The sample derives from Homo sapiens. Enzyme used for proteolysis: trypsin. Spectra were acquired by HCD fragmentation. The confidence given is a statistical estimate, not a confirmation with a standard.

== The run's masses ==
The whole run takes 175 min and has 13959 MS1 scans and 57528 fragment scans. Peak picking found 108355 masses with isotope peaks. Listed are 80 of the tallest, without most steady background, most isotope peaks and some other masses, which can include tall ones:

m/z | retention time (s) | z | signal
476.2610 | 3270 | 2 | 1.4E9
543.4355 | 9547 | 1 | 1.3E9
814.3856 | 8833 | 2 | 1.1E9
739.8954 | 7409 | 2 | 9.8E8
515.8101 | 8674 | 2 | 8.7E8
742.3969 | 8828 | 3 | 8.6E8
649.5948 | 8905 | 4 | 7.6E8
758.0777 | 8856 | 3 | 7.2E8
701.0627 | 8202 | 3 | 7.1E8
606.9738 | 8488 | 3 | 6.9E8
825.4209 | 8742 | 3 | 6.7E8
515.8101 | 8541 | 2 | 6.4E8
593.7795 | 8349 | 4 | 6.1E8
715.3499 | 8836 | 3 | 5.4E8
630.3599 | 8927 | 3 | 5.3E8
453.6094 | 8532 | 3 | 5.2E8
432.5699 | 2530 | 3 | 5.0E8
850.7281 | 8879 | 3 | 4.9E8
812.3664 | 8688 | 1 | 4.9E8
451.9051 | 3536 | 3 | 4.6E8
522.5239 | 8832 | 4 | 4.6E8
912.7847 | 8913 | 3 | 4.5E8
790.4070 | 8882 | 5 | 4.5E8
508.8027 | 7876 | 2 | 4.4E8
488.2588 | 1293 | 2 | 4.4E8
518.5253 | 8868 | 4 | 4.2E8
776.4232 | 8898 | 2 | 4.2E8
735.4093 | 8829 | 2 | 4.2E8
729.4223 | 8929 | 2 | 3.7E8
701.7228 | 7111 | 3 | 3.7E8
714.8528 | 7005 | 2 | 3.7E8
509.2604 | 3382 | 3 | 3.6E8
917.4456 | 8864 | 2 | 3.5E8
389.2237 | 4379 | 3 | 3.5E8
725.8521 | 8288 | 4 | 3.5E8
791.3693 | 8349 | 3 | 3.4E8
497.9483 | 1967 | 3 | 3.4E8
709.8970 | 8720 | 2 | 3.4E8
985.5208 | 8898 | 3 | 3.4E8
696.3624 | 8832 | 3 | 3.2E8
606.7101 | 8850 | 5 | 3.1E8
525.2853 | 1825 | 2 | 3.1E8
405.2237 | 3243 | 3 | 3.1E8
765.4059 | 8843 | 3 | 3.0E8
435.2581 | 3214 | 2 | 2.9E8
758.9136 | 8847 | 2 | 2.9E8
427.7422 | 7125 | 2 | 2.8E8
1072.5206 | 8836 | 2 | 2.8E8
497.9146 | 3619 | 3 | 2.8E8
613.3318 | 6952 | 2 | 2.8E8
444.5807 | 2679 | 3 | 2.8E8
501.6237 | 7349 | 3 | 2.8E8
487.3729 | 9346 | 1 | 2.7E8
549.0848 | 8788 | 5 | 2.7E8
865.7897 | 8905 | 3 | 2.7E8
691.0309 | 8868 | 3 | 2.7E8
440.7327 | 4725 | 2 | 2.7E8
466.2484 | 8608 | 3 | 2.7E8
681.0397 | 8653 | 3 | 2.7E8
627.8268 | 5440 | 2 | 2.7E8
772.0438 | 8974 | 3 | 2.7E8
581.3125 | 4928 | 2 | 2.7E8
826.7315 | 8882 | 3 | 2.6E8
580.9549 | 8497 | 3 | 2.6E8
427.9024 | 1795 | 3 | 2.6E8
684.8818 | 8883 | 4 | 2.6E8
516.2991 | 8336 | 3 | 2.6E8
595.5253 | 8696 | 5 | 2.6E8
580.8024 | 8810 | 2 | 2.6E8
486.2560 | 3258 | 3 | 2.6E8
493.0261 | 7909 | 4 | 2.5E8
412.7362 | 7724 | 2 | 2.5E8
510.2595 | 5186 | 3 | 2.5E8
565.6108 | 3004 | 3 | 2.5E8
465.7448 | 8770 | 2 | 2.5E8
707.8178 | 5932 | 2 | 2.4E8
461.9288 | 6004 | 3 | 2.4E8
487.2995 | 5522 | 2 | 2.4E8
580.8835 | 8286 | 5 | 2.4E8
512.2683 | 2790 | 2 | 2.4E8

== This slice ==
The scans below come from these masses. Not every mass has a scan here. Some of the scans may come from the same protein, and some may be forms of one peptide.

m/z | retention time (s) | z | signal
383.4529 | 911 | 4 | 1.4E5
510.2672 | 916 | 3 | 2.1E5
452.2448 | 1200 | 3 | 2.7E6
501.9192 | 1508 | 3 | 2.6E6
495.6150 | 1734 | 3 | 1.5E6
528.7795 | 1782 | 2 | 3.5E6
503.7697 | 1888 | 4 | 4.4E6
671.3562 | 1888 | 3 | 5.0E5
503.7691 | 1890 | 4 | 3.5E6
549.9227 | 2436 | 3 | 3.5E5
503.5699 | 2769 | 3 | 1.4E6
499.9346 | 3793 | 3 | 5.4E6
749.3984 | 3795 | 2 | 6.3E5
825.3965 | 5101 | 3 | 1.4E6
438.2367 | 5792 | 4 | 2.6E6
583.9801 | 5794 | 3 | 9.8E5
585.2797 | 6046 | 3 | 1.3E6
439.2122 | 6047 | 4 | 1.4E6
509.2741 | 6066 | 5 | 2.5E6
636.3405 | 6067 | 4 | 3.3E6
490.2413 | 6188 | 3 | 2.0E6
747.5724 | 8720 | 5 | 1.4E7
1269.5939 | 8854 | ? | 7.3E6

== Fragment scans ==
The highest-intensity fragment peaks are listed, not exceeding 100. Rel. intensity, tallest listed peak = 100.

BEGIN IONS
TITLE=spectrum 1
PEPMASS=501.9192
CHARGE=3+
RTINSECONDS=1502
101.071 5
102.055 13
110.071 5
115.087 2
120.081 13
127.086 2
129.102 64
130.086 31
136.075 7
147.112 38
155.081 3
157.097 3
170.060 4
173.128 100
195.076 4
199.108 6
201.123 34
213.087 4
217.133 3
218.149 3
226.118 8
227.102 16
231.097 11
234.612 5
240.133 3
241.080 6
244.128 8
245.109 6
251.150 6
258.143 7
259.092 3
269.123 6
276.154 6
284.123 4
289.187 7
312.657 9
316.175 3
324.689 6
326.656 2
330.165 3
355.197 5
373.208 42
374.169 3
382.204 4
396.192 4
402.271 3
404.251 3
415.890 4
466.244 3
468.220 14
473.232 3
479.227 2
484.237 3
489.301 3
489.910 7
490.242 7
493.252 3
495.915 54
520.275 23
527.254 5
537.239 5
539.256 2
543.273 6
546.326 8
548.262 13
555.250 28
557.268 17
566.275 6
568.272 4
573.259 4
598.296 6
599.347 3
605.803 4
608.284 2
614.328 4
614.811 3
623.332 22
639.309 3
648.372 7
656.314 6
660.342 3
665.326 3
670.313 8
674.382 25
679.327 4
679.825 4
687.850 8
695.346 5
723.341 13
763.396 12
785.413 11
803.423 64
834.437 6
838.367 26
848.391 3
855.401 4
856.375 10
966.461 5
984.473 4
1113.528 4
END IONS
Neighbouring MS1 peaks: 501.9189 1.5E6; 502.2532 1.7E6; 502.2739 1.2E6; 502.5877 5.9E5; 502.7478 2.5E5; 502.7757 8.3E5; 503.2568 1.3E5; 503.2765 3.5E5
First choice: EEARSPADKFPEK (99%)
Peak identities:
a1	102.055
imm. F	120.081
y1-H2O	129.102
y1-NH3	130.086
y1	147.112
PE-CO internal	199.108
PE internal	227.102
a2	231.097
b4-H2O++	234.612
b2-H2O	241.080
DK internal	244.128
y2-H2O	258.143
b2	259.092
y2	276.154
PAD internal	284.123
y5-NH3++	316.175
y5++	324.689
b6-H2O++	326.656
y3-H2O	355.197
y3	373.208
FPE internal	374.169
y6++	382.204
y11+++	415.890
y8++	466.244
b4-H2O	468.220
prec-H2O+++	495.915
y4	520.275
b5-H2O	555.250
b10-H2O++	557.268
b10++	566.275
b5	573.259
b11-H2O++	605.803
y11-H2O++	614.328
b11++	614.811
y11++	623.332
y5	648.372
b6	670.313
b12++	679.327
b12++ iso1	679.825
y12++	687.850
b7-H2O	723.341
y6	763.396
y7	834.437
b8-H2O	838.367
b8	856.375
b9-H2O	966.461
b9	984.473
b10-H2O	1113.528

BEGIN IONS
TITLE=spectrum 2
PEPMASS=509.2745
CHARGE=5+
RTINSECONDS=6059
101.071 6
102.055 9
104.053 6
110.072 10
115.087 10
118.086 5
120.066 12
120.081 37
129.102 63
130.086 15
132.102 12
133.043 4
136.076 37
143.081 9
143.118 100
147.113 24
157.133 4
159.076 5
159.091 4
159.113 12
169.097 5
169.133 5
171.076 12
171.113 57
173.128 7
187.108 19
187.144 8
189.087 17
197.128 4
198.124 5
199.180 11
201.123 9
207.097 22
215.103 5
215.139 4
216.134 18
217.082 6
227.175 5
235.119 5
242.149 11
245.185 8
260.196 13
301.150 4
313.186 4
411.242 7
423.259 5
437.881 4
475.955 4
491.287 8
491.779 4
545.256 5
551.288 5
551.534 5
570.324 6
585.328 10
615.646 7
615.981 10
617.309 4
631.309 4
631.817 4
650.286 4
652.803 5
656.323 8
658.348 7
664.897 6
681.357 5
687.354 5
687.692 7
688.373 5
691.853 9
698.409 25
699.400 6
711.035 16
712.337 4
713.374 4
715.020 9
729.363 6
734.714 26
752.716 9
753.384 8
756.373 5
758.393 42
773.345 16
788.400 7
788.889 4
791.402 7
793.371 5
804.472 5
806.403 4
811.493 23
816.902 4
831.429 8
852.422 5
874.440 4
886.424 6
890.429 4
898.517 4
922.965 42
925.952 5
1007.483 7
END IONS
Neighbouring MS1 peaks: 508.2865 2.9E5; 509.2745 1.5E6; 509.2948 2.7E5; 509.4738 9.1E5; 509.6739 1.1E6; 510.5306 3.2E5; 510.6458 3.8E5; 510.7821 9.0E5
First choice: VAVAAASKPHVEIRQDGDQFYIK (99%)
Peak identities:
imm. Q	101.071
imm. E	102.055
imm. H	110.072
AA-CO internal	115.087
imm. F	120.081
y1-H2O	129.102
y1-NH3	130.086
imm. Y	136.076
AA internal	143.081
a2	143.118
y1	147.113
AS internal	159.076
b2	171.113
SK-H2O internal	198.124
SK internal	216.134
PH internal	235.119
AVA internal	242.149
y2	260.196
AAAS internal	301.150
SKP internal	313.186
y3	423.259
b7	570.324
y15+++	615.646
y15+++ iso1	615.981
b19+++	658.348
y5-NH3	681.357
y17+++	687.354
y17+++ iso1	687.692
y11++	691.853
y18+++	711.035
y19+++	734.714
y12++	756.373
y20+++	758.393
y7-H2O	852.422
y14++	874.440
y15++	922.965

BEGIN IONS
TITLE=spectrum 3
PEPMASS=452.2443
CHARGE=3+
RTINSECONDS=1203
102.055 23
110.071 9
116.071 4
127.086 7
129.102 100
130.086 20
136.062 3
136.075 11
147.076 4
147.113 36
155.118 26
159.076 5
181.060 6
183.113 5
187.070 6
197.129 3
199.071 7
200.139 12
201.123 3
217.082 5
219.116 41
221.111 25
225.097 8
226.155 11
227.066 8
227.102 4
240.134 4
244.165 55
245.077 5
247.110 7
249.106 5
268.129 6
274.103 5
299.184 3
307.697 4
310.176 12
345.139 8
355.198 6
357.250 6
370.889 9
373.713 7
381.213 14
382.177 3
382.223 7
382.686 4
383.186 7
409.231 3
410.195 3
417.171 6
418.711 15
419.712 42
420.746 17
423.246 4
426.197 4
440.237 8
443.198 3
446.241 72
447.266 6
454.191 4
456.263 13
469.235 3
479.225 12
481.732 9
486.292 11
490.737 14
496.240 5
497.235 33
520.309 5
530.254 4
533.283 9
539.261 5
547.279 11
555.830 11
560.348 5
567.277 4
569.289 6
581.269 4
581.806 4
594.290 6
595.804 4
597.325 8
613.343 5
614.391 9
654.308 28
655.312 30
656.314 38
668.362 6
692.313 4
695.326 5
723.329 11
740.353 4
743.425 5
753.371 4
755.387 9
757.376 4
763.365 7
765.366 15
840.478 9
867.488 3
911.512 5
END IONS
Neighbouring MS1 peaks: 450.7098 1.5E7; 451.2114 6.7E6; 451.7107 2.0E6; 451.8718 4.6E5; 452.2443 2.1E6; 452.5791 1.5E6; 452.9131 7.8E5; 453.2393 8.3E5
First choice: EDAKAPEKEIPK (99%)
Peak identities:
a1	102.055
y1-H2O	129.102
y1-NH3	130.086
y1	147.113
a2	217.082
y2-H2O	226.155
b2-H2O	227.066
y2	244.165
b2	245.077
y5-NH3++	299.184
y5++	307.697
PEK internal	355.198
y3	357.250
y10+++	370.889
y11+++	409.231
y7++	420.746
b4-H2O	426.197
prec-H2O+++	446.241
y8++	456.263
y4	486.292
b9-H2O++	490.737
b5-H2O	497.235
y9++	520.309
b10-H2O++	547.279
y10++	555.830
b6-H2O	594.290
b11-H2O++	595.804
PEKEI internal	597.325
y11++	613.343
y5	614.391
b7-H2O	723.329
y6	743.425
y7	840.478
y8	911.512
Likely interfering peptide: M(ox)VSADAYK, 2+, precursor 450.71. Ions: b2 247.110, y2 310.176, y3 381.213, y4 496.240, y5 567.277, y6 654.308

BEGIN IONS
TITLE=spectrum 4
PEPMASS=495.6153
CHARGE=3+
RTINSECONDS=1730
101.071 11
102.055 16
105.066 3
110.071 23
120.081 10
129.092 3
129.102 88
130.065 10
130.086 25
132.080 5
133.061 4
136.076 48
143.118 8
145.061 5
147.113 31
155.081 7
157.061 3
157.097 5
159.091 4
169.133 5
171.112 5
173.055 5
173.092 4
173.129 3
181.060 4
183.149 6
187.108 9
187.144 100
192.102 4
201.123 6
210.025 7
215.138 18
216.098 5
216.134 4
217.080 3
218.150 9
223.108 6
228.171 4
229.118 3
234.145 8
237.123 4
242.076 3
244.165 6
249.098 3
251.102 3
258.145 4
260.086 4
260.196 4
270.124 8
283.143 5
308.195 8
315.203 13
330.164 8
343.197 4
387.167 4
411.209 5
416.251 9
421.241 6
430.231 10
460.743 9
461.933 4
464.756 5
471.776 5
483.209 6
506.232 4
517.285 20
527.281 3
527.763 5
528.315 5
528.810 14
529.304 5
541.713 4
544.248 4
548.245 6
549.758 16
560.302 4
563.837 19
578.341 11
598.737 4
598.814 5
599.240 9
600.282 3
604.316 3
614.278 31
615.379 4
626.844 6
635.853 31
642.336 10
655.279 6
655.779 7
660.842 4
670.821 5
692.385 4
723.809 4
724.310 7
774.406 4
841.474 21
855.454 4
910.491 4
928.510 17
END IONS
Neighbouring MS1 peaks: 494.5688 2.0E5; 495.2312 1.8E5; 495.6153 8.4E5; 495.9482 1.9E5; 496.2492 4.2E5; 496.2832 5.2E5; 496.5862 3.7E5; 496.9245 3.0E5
First choice: TLDVKSPEAKTPAK (99%)
Peak identities:
imm. E	102.055
y1-H2O	129.102
y1-NH3	130.086
y1	147.113
a2	187.144
y2-NH3	201.123
b2	215.138
y2	218.150
y6++	308.195
y3	315.203
b3	330.164
DVK internal	343.197
y4	416.251
y8++	421.241
DVKS internal	430.231
y13+++	461.933
y9++	464.756
PEAKT internal	527.281
y10++	528.810
y11++	578.341
y6	615.379
y12-H2O++	626.844
y12++	635.853
y13++	692.385
y8	841.474
y9-H2O	910.491
y9	928.510

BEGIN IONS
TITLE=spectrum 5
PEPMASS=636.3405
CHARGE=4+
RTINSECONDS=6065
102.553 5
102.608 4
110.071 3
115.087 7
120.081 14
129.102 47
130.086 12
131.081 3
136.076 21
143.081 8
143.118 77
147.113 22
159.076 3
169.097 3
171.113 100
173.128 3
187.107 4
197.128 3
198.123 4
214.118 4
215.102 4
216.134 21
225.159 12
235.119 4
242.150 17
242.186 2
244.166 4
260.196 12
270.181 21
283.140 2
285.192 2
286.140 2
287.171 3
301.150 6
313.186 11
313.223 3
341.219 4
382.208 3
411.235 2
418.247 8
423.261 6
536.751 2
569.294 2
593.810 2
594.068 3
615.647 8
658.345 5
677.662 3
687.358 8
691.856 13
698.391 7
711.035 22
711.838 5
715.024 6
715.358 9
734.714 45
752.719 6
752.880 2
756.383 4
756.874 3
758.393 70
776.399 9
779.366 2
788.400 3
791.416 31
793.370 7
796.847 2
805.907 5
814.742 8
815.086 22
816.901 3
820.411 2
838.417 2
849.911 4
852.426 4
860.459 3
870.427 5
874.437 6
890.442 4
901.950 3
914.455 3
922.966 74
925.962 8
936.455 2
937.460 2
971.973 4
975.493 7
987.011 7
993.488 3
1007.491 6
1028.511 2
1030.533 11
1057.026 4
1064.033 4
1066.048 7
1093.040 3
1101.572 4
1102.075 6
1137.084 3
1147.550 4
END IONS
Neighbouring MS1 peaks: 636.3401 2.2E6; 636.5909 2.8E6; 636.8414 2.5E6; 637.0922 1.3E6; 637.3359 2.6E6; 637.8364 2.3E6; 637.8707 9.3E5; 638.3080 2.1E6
The same neutral mass as scan 2, at another charge and at about the same time. Shared peaks include scan 2's y3, y11++, y12++, y14++, y17+++, y18+++, y19+++ and y20+++.
First choice: VAVAAASKPHVEIRQDGDQFYIK (99%)
Peak identities:
imm. H	110.071
AA-CO internal	115.087
imm. F	120.081
y1-H2O	129.102
y1-NH3	130.086
AS-CO internal	131.081
imm. Y	136.076
AA internal	143.081
a2	143.118
y1	147.113
AS internal	159.076
b2	171.113
SK-H2O internal	198.123
AAA internal	214.118
SK internal	216.134
PH internal	235.119
AVA internal	242.150
a3	242.186
y2	260.196
b3	270.181
ASK internal	287.171
AAAS internal	301.150
SKP internal	313.186
a4	313.223
b4	341.219
y3	423.261
y21++++	593.810
b19+++	658.345
y17+++	687.358
y11++	691.856
y5	698.391
y18+++	711.035
y19+++	734.714
y12++	756.383
y20+++	758.393
y21+++	791.416
y13++	805.907
y22+++	815.086
y7-H2O	852.426
y7	870.427
y14++	874.437
b19++	987.011
y17++	1030.533
y18++	1066.048
y19-NH3++	1093.040
y19++	1101.572
y19++ iso1	1102.075
y20++	1137.084

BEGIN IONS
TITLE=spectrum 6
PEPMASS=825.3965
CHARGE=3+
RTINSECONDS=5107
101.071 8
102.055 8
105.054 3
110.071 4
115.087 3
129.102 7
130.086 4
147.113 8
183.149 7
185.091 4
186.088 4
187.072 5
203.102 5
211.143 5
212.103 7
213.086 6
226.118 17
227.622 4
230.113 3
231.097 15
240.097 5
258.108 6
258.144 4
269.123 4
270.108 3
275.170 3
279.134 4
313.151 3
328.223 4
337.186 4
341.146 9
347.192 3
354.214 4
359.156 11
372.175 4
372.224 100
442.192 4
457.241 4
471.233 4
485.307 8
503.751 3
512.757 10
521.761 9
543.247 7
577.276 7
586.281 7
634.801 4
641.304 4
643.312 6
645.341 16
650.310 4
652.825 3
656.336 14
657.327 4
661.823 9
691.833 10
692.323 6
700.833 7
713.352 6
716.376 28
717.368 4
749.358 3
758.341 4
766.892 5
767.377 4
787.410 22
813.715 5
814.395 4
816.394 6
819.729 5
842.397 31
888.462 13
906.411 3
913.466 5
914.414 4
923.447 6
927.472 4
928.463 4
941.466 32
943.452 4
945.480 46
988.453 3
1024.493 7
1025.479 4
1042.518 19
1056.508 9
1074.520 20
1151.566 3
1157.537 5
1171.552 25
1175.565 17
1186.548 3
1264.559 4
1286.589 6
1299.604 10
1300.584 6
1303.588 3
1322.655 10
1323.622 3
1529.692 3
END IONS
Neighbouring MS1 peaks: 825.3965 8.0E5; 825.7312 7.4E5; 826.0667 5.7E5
First choice: EERQLGEVTEQTEGTAAC(cam)IPQK (99%)
Peak identities:
imm. Q	101.071
a1	102.055
y1-H2O	129.102
y1-NH3	130.086
y1	147.113
IP-CO internal	183.149
GE internal	187.072
IP internal	211.143
QT-H2O internal	212.103
PQ internal	226.118
QT internal	230.113
a2	231.097
EQ-H2O internal	240.097
EQ internal	258.108
y2-NH3	258.144
y2	275.170
TEQ-H2O internal	341.146
y3-H2O	354.214
TEQ internal	359.156
y3	372.224
b8++	471.233
y4	485.307
b9-H2O++	512.757
b9++	521.761
b4	543.247
b10-H2O++	577.276
b10++	586.281
b11-H2O++	641.304
y12-H2O++	643.312
y5	645.341
b11++	650.310
b5	656.336
b12-H2O++	691.833
b12-NH3++	692.323
b12++	700.833
b6	713.352
y6	716.376
y7	787.410
prec-NH3+++	819.729
b7	842.397
y8	888.462
b17-H2O++	906.411
a8	913.466
b8-H2O	923.447
y9-H2O	927.472
y9-NH3	928.463
b8	941.466
y9	945.480
b9-H2O	1024.493
b9-NH3	1025.479
b9	1042.518
y10-H2O	1056.508
y10	1074.520
b10	1171.552
y11	1175.565
y12-NH3	1286.589
b11	1299.604
b13	1529.692

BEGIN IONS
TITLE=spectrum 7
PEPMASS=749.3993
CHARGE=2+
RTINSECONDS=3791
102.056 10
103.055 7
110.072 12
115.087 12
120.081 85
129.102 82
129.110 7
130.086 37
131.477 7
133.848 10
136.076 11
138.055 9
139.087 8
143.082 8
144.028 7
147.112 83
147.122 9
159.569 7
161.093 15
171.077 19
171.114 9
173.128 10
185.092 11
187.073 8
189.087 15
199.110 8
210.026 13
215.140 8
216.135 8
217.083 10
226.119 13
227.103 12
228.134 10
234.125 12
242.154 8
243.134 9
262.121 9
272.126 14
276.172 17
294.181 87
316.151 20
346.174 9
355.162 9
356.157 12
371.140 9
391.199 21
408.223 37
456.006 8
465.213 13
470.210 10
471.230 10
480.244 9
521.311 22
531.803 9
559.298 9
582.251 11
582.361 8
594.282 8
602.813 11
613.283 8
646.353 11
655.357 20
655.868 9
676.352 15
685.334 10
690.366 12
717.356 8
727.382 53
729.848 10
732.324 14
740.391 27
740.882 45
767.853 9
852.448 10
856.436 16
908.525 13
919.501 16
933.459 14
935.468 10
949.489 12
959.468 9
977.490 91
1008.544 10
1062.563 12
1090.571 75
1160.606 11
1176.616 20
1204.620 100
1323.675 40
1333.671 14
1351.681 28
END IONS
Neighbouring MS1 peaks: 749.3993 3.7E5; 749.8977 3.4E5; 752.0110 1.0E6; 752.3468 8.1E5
First choice: TSTTVRTTEINFK (99%)
Peak identities:
imm. E	102.056
imm. F	120.081
y1-H2O	129.102
y1-NH3	130.086
y1	147.112
a2	161.093
b2-H2O	171.077
b2	189.087
EI-CO internal	215.140
IN internal	228.134
NF-CO internal	234.125
EI internal	243.134
NF internal	262.121
b3-H2O	272.126
y2-H2O	276.172
y2	294.181
y3-NH3	391.199
y3	408.223
b9-H2O++	480.244
y4	521.311
b11++	602.813
b6	646.353
y11++	655.357
b12++	676.352
y12-NH3++	690.366
prec-H2O++	740.391
prec-NH3++	740.882
y7	852.448
a9	949.489
b9-H2O	959.468
b9	977.490
y8	1008.544
b10	1090.571
a11	1176.616
b11	1204.620
b12-H2O	1333.671
b12	1351.681

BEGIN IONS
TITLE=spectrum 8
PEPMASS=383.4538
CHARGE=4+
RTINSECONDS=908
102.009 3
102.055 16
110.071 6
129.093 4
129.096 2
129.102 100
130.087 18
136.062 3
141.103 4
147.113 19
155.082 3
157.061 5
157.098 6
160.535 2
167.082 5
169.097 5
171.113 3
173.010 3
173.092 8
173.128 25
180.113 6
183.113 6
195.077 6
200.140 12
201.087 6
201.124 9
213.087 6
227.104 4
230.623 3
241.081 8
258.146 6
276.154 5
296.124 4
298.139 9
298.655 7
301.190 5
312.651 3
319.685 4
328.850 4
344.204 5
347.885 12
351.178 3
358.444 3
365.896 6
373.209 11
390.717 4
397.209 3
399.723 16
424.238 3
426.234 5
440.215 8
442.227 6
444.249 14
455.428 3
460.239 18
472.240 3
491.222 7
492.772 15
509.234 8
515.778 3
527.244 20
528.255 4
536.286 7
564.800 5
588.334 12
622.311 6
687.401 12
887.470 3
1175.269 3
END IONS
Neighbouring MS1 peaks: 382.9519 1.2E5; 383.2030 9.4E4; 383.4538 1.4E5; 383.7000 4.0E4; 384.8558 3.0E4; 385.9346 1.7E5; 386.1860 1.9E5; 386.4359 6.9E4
First choice: EEAKSPAEVKSPEK with an M+2 precursor (99%)
Peak identities:
a1	102.055
y1-H2O	129.102
y1-NH3	130.087
y1	147.113
y4++	230.623
b2-H2O	241.081
y2-H2O	258.146
y2	276.154
PAE internal	298.139
b6-H2O++	312.651
y9+++	328.850
y6++	344.204
y3	373.209
PAEV internal	397.209
y7-H2O++	399.723
y12+++	424.238
b4-H2O	440.215
y4-H2O	442.227
y8++	444.249
y4	460.239
y9++	492.772
b5-H2O	527.244
y10++	536.286
y5	588.334
y6	687.401
y8	887.470

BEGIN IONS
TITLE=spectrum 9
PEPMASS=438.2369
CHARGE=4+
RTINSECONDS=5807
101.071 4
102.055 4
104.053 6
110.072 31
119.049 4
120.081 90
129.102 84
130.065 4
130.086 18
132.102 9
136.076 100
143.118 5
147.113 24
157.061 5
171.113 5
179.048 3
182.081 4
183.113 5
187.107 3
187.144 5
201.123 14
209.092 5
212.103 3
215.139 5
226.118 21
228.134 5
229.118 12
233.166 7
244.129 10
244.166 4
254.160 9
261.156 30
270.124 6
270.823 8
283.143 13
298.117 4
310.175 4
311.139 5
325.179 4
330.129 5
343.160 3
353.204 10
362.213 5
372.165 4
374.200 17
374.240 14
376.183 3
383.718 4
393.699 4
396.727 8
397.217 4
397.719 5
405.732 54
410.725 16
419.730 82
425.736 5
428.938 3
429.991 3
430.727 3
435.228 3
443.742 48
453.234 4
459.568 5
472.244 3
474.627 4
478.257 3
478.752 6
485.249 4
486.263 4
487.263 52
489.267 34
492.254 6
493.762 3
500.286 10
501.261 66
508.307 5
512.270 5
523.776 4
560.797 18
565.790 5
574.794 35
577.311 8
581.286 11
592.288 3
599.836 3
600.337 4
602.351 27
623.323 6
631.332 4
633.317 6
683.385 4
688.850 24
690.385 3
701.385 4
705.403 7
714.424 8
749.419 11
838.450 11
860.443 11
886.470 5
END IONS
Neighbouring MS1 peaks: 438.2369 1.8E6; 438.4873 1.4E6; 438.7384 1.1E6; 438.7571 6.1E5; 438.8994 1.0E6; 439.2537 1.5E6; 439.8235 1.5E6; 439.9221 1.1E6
First choice: SKDRITHYFIDLNK (99%)
Peak identities:
imm. H	110.072
imm. F	120.081
y1-H2O	129.102
y1-NH3	130.086
imm. Y	136.076
y1	147.113
IT-CO internal	187.144
ID-CO internal	201.123
IT internal	215.139
LN internal	228.134
ID internal	229.118
y2-NH3	244.129
y2	261.156
YF-CO internal	283.143
YF internal	311.139
DLN internal	343.160
y3	374.240
b7-H2O++	410.725
b7++	419.730
b11+++	459.568
y4-NH3	472.244
DRIT internal	486.263
b4	487.263
y4	489.267
b8-H2O++	492.254
b8++	501.261
y12+++	512.270
b9-H2O++	565.790
b9++	574.794
y5	602.351
b10++	631.332
b6-H2O	683.385
b11++	688.850
b6	701.385
y6	749.419
b7	838.450

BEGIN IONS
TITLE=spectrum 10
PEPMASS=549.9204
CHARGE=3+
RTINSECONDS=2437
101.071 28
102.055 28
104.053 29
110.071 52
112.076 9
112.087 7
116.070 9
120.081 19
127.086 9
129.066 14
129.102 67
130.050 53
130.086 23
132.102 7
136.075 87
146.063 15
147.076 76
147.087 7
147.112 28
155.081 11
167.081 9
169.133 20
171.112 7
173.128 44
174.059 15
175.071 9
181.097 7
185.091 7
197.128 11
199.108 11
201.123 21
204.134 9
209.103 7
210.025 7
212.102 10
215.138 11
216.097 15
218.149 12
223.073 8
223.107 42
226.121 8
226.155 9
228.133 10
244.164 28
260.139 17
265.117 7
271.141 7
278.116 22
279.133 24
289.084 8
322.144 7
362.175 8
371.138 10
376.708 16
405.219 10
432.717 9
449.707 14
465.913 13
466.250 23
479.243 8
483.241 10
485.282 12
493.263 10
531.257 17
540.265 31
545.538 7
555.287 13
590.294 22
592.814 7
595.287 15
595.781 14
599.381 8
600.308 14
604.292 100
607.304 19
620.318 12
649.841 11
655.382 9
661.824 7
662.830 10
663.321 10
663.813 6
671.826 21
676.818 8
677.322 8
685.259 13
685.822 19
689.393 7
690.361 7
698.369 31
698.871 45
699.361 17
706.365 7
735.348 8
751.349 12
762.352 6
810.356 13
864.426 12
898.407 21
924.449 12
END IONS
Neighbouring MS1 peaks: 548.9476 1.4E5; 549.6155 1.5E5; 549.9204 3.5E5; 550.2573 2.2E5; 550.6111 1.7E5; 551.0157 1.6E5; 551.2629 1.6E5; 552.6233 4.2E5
First choice: EERQAHLTNQYMQ (99%)
Peak identities:
imm. Q	101.071
a1	102.055
imm. M	104.053
imm. H	110.071
imm. R-NH3	112.087
y1-H2O	129.066
y1-NH3	130.050
imm. Y	136.075
y1	147.076
y2	278.116
b7++	432.717
b8++	483.241
RQAH internal	493.263
b9-H2O++	531.257
b9++	540.265
b10-H2O++	595.287
b10-NH3++	595.781
b10++	604.292
b11-H2O++	676.818
b11-H2O++ iso1	677.322
b11++	685.822
b6	751.349
b7	864.426

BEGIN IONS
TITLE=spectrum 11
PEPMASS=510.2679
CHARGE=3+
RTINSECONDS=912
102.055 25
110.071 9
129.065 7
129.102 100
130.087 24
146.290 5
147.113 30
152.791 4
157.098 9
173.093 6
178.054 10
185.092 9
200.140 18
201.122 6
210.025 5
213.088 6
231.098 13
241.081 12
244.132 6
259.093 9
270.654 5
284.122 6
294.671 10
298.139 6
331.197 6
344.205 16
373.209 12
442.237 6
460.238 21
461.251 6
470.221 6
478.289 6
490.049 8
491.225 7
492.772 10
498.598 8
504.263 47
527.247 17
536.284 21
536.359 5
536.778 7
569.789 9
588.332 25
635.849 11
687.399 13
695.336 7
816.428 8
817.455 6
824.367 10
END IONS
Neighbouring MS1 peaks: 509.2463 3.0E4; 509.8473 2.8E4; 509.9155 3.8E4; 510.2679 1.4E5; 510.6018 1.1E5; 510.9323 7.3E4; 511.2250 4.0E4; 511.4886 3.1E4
First choice: EEAKSPAEVKSPEK (99%)
Peak identities:
a1	102.055
y1-H2O	129.102
y1-NH3	130.087
y1	147.113
SP-CO internal	157.098
SP internal	185.092
AK internal	200.140
a2	231.098
b2-H2O	241.081
b2	259.093
y5++	294.671
PAE internal	298.139
y6++	344.205
y3	373.209
y4-H2O	442.237
y4	460.238
y9++	492.772
prec-H2O+++	504.263
b5-H2O	527.247
y10++	536.284
b11-H2O++	569.789
y5	588.332
y12++	635.849
y6	687.399
b7-H2O	695.336
b8-H2O	824.367

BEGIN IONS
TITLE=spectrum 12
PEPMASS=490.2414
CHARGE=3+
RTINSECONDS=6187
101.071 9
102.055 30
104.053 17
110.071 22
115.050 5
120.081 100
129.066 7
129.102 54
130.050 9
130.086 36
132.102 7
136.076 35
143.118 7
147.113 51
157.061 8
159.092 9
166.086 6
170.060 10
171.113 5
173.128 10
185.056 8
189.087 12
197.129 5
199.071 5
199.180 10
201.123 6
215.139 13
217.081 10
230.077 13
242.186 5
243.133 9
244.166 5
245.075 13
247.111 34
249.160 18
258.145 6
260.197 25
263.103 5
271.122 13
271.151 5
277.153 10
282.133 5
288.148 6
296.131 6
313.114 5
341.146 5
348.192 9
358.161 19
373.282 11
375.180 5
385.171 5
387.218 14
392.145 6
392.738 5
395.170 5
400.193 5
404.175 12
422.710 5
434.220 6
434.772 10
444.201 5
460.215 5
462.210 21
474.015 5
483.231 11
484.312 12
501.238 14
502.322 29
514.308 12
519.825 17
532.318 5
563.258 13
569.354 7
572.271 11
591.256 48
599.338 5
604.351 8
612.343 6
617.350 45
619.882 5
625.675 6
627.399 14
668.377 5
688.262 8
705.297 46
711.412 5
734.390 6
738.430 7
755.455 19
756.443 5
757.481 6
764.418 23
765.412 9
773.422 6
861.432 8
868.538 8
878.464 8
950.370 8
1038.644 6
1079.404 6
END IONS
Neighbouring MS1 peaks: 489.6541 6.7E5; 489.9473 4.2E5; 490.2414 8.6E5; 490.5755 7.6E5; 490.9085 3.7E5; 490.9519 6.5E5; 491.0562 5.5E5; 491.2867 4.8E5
First choice: MRSSENFDELLK (99%)
Peak identities:
imm. E	102.055
imm. M	104.053
imm. F	120.081
y1-H2O	129.102
y1-NH3	130.086
y1	147.113
SE-CO internal	189.087
SE-H2O internal	199.071
EL-CO internal	215.139
SE internal	217.081
y2-H2O	242.186
EL internal	243.133
DE internal	245.075
y2	260.197
FD internal	263.103
b2-NH3	271.122
b2	288.148
b5++	296.131
DEL internal	358.161
y3	373.282
b3	375.180
FDE internal	392.145
a4	434.220
b4-H2O	444.201
RSSE internal	460.215
b4	462.210
y4-H2O	484.312
y4	502.322
a5	563.258
b5	591.256
y5-H2O	599.338
y5	617.350
b6	705.297
y6	764.418
y7-NH3	861.432
y7	878.464
b8-NH3	950.370
b9-NH3	1079.404

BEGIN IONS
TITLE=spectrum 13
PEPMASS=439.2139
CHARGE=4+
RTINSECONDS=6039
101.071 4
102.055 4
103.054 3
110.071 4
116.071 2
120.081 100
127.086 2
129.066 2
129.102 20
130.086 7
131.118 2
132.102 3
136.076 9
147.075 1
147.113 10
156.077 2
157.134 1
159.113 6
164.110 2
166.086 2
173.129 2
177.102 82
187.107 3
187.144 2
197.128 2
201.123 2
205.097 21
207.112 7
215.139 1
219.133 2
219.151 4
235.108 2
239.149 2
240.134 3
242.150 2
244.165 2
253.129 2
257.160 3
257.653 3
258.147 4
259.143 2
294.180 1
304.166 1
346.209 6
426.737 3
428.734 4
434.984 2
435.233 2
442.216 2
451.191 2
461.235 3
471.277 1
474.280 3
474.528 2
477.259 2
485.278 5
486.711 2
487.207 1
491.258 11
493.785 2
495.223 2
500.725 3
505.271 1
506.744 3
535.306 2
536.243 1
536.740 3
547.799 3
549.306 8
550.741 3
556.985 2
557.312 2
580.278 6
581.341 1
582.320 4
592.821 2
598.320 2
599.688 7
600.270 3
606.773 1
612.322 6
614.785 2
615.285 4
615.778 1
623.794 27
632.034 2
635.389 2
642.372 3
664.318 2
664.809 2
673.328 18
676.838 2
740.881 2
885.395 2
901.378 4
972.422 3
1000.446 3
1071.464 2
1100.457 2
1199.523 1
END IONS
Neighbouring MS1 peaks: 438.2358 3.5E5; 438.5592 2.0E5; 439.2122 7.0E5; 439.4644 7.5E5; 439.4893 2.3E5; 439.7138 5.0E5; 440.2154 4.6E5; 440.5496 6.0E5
First choice: GFGFVSFERHEDAQK (99%)
Peak identities:
imm. Q	101.071
imm. E	102.055
imm. H	110.071
imm. F	120.081
y1-H2O	129.102
y1-NH3	130.086
y1	147.113
VS-CO internal	159.113
a2	177.102
VS internal	187.107
b2	205.097
SF-CO internal	207.112
SF internal	235.108
y2-H2O	257.160
y2-NH3	258.147
GFV internal	304.166
y3	346.209
y4	461.235
y8++	506.744
y9++	580.278
y10-H2O++	614.785
y10-NH3++	615.285
y10++	623.794
y11-H2O++	664.318
y11-NH3++	664.809
y11++	673.328

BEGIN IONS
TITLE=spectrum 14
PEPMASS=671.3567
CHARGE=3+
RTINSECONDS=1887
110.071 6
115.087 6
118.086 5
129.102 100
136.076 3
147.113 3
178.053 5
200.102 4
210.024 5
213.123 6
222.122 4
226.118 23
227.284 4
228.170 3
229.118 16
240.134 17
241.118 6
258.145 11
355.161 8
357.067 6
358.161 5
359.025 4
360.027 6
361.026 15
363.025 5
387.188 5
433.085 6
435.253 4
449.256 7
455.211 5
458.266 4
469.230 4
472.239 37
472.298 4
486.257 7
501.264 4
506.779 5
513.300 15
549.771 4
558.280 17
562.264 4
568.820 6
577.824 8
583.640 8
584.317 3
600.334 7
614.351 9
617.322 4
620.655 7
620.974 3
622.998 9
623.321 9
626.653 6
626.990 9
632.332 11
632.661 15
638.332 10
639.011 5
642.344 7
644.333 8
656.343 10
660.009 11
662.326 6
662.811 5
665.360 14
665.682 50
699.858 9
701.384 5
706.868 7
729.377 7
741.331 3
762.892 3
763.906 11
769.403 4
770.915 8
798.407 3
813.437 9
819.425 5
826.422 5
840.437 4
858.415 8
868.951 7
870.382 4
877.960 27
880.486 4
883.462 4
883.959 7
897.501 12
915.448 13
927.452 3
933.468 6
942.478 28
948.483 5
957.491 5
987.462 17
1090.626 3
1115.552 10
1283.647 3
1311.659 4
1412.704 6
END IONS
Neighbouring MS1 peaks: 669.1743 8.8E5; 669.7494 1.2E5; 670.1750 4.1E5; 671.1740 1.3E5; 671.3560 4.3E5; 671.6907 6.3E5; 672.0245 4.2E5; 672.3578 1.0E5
First choice: EEVKSPVKEEEKPQEVK (90%)
Peak identities:
y1-H2O	129.102
y1	147.113
y2-H2O	228.170
PQE internal	355.161
b3	358.161
KEE internal	387.188
b8++	449.256
b4-NH3	469.230
b4	486.257
y9-NH3++	549.771
y9++	558.280
y5	600.334
prec-H2O+++	665.360
prec-NH3+++	665.682
b12++	706.868
y13++	763.906
b7	769.403
b14++	819.425
y7-NH3	840.437
b8-NH3	880.486
b15++	883.959
b8	897.501
b16++	933.468
y9	1115.552
b12	1412.704

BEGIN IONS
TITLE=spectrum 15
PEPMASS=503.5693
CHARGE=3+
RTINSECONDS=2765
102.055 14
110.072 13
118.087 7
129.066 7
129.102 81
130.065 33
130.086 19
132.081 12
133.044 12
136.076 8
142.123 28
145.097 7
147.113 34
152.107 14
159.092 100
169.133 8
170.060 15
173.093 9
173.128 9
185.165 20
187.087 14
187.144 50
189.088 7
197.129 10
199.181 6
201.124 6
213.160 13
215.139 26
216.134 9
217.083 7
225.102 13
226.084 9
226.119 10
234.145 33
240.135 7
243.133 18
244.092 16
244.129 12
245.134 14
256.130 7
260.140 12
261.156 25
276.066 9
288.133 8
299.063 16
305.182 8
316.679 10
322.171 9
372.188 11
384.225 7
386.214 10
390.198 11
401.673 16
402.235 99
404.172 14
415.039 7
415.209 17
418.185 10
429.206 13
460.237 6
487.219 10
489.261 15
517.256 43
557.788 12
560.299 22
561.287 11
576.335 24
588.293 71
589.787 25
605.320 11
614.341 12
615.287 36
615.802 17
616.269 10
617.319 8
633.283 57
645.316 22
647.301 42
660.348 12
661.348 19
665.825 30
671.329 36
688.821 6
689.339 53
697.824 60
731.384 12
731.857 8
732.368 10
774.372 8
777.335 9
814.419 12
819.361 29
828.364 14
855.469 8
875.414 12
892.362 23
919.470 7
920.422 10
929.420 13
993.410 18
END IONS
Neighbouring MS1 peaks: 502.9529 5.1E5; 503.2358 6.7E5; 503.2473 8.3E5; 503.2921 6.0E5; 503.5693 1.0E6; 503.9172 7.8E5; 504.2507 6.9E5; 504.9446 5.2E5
First choice: C(cam)RSLATWENENK with an M+1 precursor (99%)
Peak identities:
imm. E	102.055
y1-H2O	129.102
y1-NH3	130.086
a1	133.044
y1	147.113
imm. W	159.092
y3-NH3++	187.087
y2-NH3	244.129
y2	261.156
y3-H2O	372.188
y3	390.198
y6-NH3++	401.673
b3	404.172
b7-H2O++	429.206
y4-NH3	487.219
a4	489.261
b4	517.256
a5	560.299
b5	588.293
y5	633.283
a6	661.348
y11-NH3++	665.825
b6-H2O	671.329
b6	689.339
y6	819.361
b7	875.414
y7	920.422

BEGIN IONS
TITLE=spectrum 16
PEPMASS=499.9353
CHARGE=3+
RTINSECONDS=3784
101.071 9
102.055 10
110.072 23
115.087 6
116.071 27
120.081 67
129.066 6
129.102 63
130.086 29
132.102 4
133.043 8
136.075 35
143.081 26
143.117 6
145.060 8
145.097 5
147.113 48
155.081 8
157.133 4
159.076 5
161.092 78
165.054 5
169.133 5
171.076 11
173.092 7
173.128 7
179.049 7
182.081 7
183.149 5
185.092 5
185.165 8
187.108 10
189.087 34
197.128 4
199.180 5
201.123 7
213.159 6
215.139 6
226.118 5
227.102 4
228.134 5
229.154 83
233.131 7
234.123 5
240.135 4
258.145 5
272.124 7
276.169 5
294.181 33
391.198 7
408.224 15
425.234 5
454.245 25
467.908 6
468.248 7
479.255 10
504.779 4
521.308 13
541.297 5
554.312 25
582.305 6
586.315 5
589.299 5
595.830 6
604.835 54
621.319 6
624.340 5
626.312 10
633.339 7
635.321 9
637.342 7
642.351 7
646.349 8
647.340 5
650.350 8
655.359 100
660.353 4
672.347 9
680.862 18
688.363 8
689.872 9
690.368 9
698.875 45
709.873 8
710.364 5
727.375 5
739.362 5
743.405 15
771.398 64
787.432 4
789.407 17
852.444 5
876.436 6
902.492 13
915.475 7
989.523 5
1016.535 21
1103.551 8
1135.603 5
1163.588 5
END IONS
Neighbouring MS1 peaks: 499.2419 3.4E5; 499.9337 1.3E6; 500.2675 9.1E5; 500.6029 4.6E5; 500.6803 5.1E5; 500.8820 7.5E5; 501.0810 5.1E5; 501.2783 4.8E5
Same neutral mass as scan 7, at another charge and at about the same time. Recurring here: that scan's b2, b6, y1, y2, y3, y4, y7 and y11++.
First choice: TSTTVRTTEINFK (99%)
Peak identities:
imm. E	102.055
imm. F	120.081
y1-H2O	129.102
y1-NH3	130.086
y1	147.113
a2	161.092
b2-H2O	171.076
TV-CO internal	173.128
b2	189.087
TV internal	201.123
IN internal	228.134
b3-H2O	272.124
y2-H2O	276.169
y2	294.181
y3-NH3	391.198
y3	408.224
y8++	504.779
y4	521.308
y9++	554.312
y10-H2O++	595.830
y10++	604.835
b6	646.349
y5	650.350
y11++	655.359
y12-H2O++	689.872
y12-NH3++	690.368
y12++	698.875
y7	852.444

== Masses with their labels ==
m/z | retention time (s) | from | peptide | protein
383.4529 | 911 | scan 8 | EEAKSPAEVKSPEK with an M+2 precursor | NEFH
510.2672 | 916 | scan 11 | EEAKSPAEVKSPEK | NEFH
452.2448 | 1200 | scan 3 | EDAKAPEKEIPK | NEFH
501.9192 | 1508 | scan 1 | EEARSPADKFPEK | NEFH
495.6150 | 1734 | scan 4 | TLDVKSPEAKTPAK | NEFH
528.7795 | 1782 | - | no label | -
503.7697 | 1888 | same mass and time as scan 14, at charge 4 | EEVKSPVKEEEKPQEVK | NEFH
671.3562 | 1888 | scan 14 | EEVKSPVKEEEKPQEVK | NEFH
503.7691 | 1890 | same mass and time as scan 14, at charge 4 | EEVKSPVKEEEKPQEVK | NEFH
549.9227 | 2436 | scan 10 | EERQAHLTNQYMQ | PABPC1
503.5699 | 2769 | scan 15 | C(cam)RSLATWENENK with an M+1 precursor | CRABP1
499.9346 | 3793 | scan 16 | TSTTVRTTEINFK | CRABP1 (or a close relative)
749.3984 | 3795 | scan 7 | TSTTVRTTEINFK | CRABP1 (or a close relative)
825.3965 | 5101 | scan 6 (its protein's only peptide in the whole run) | EERQLGEVTEQTEGTAAC(cam)IPQK | NBR1 (rests on one peptide)
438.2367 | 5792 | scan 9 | SKDRITHYFIDLNK | PHYHIPL
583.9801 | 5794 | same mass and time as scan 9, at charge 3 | SKDRITHYFIDLNK | PHYHIPL
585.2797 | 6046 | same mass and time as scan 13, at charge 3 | GFGFVSFERHEDAQK | PABPC1 (or a close relative)
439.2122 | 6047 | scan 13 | GFGFVSFERHEDAQK | PABPC1 (or a close relative)
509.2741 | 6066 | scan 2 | VAVAAASKPHVEIRQDGDQFYIK | CRABP1
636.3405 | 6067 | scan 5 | VAVAAASKPHVEIRQDGDQFYIK | CRABP1
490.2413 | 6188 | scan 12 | MRSSENFDELLK | CRABP1
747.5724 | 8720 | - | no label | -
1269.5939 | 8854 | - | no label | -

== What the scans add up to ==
- Scans 1, 3, 4, 8, 11 and 14: 5 peptides of Neurofilament heavy polypeptide (NEFH, P12036). These scans cover residues 536-549, 758-784, 805-816 and 818-834 of its 1020 residues.
- Scans 2, 5, 7, 12, 15 and 16: 4 peptides of Cellular retinoic acid-binding protein 1 (CRABP1, P29762). These scans cover residues 10-21, 32-67 and 82-93 of its 137 residues. 1 of the peptides could also come from a close relative.
- Scans 10 and 13: 2 peptides of Polyadenylate-binding protein 1 (PABPC1, P11940). These scans cover residues 232-246 and 372-384 of its 636 residues. 1 of the peptides could also come from a close relative.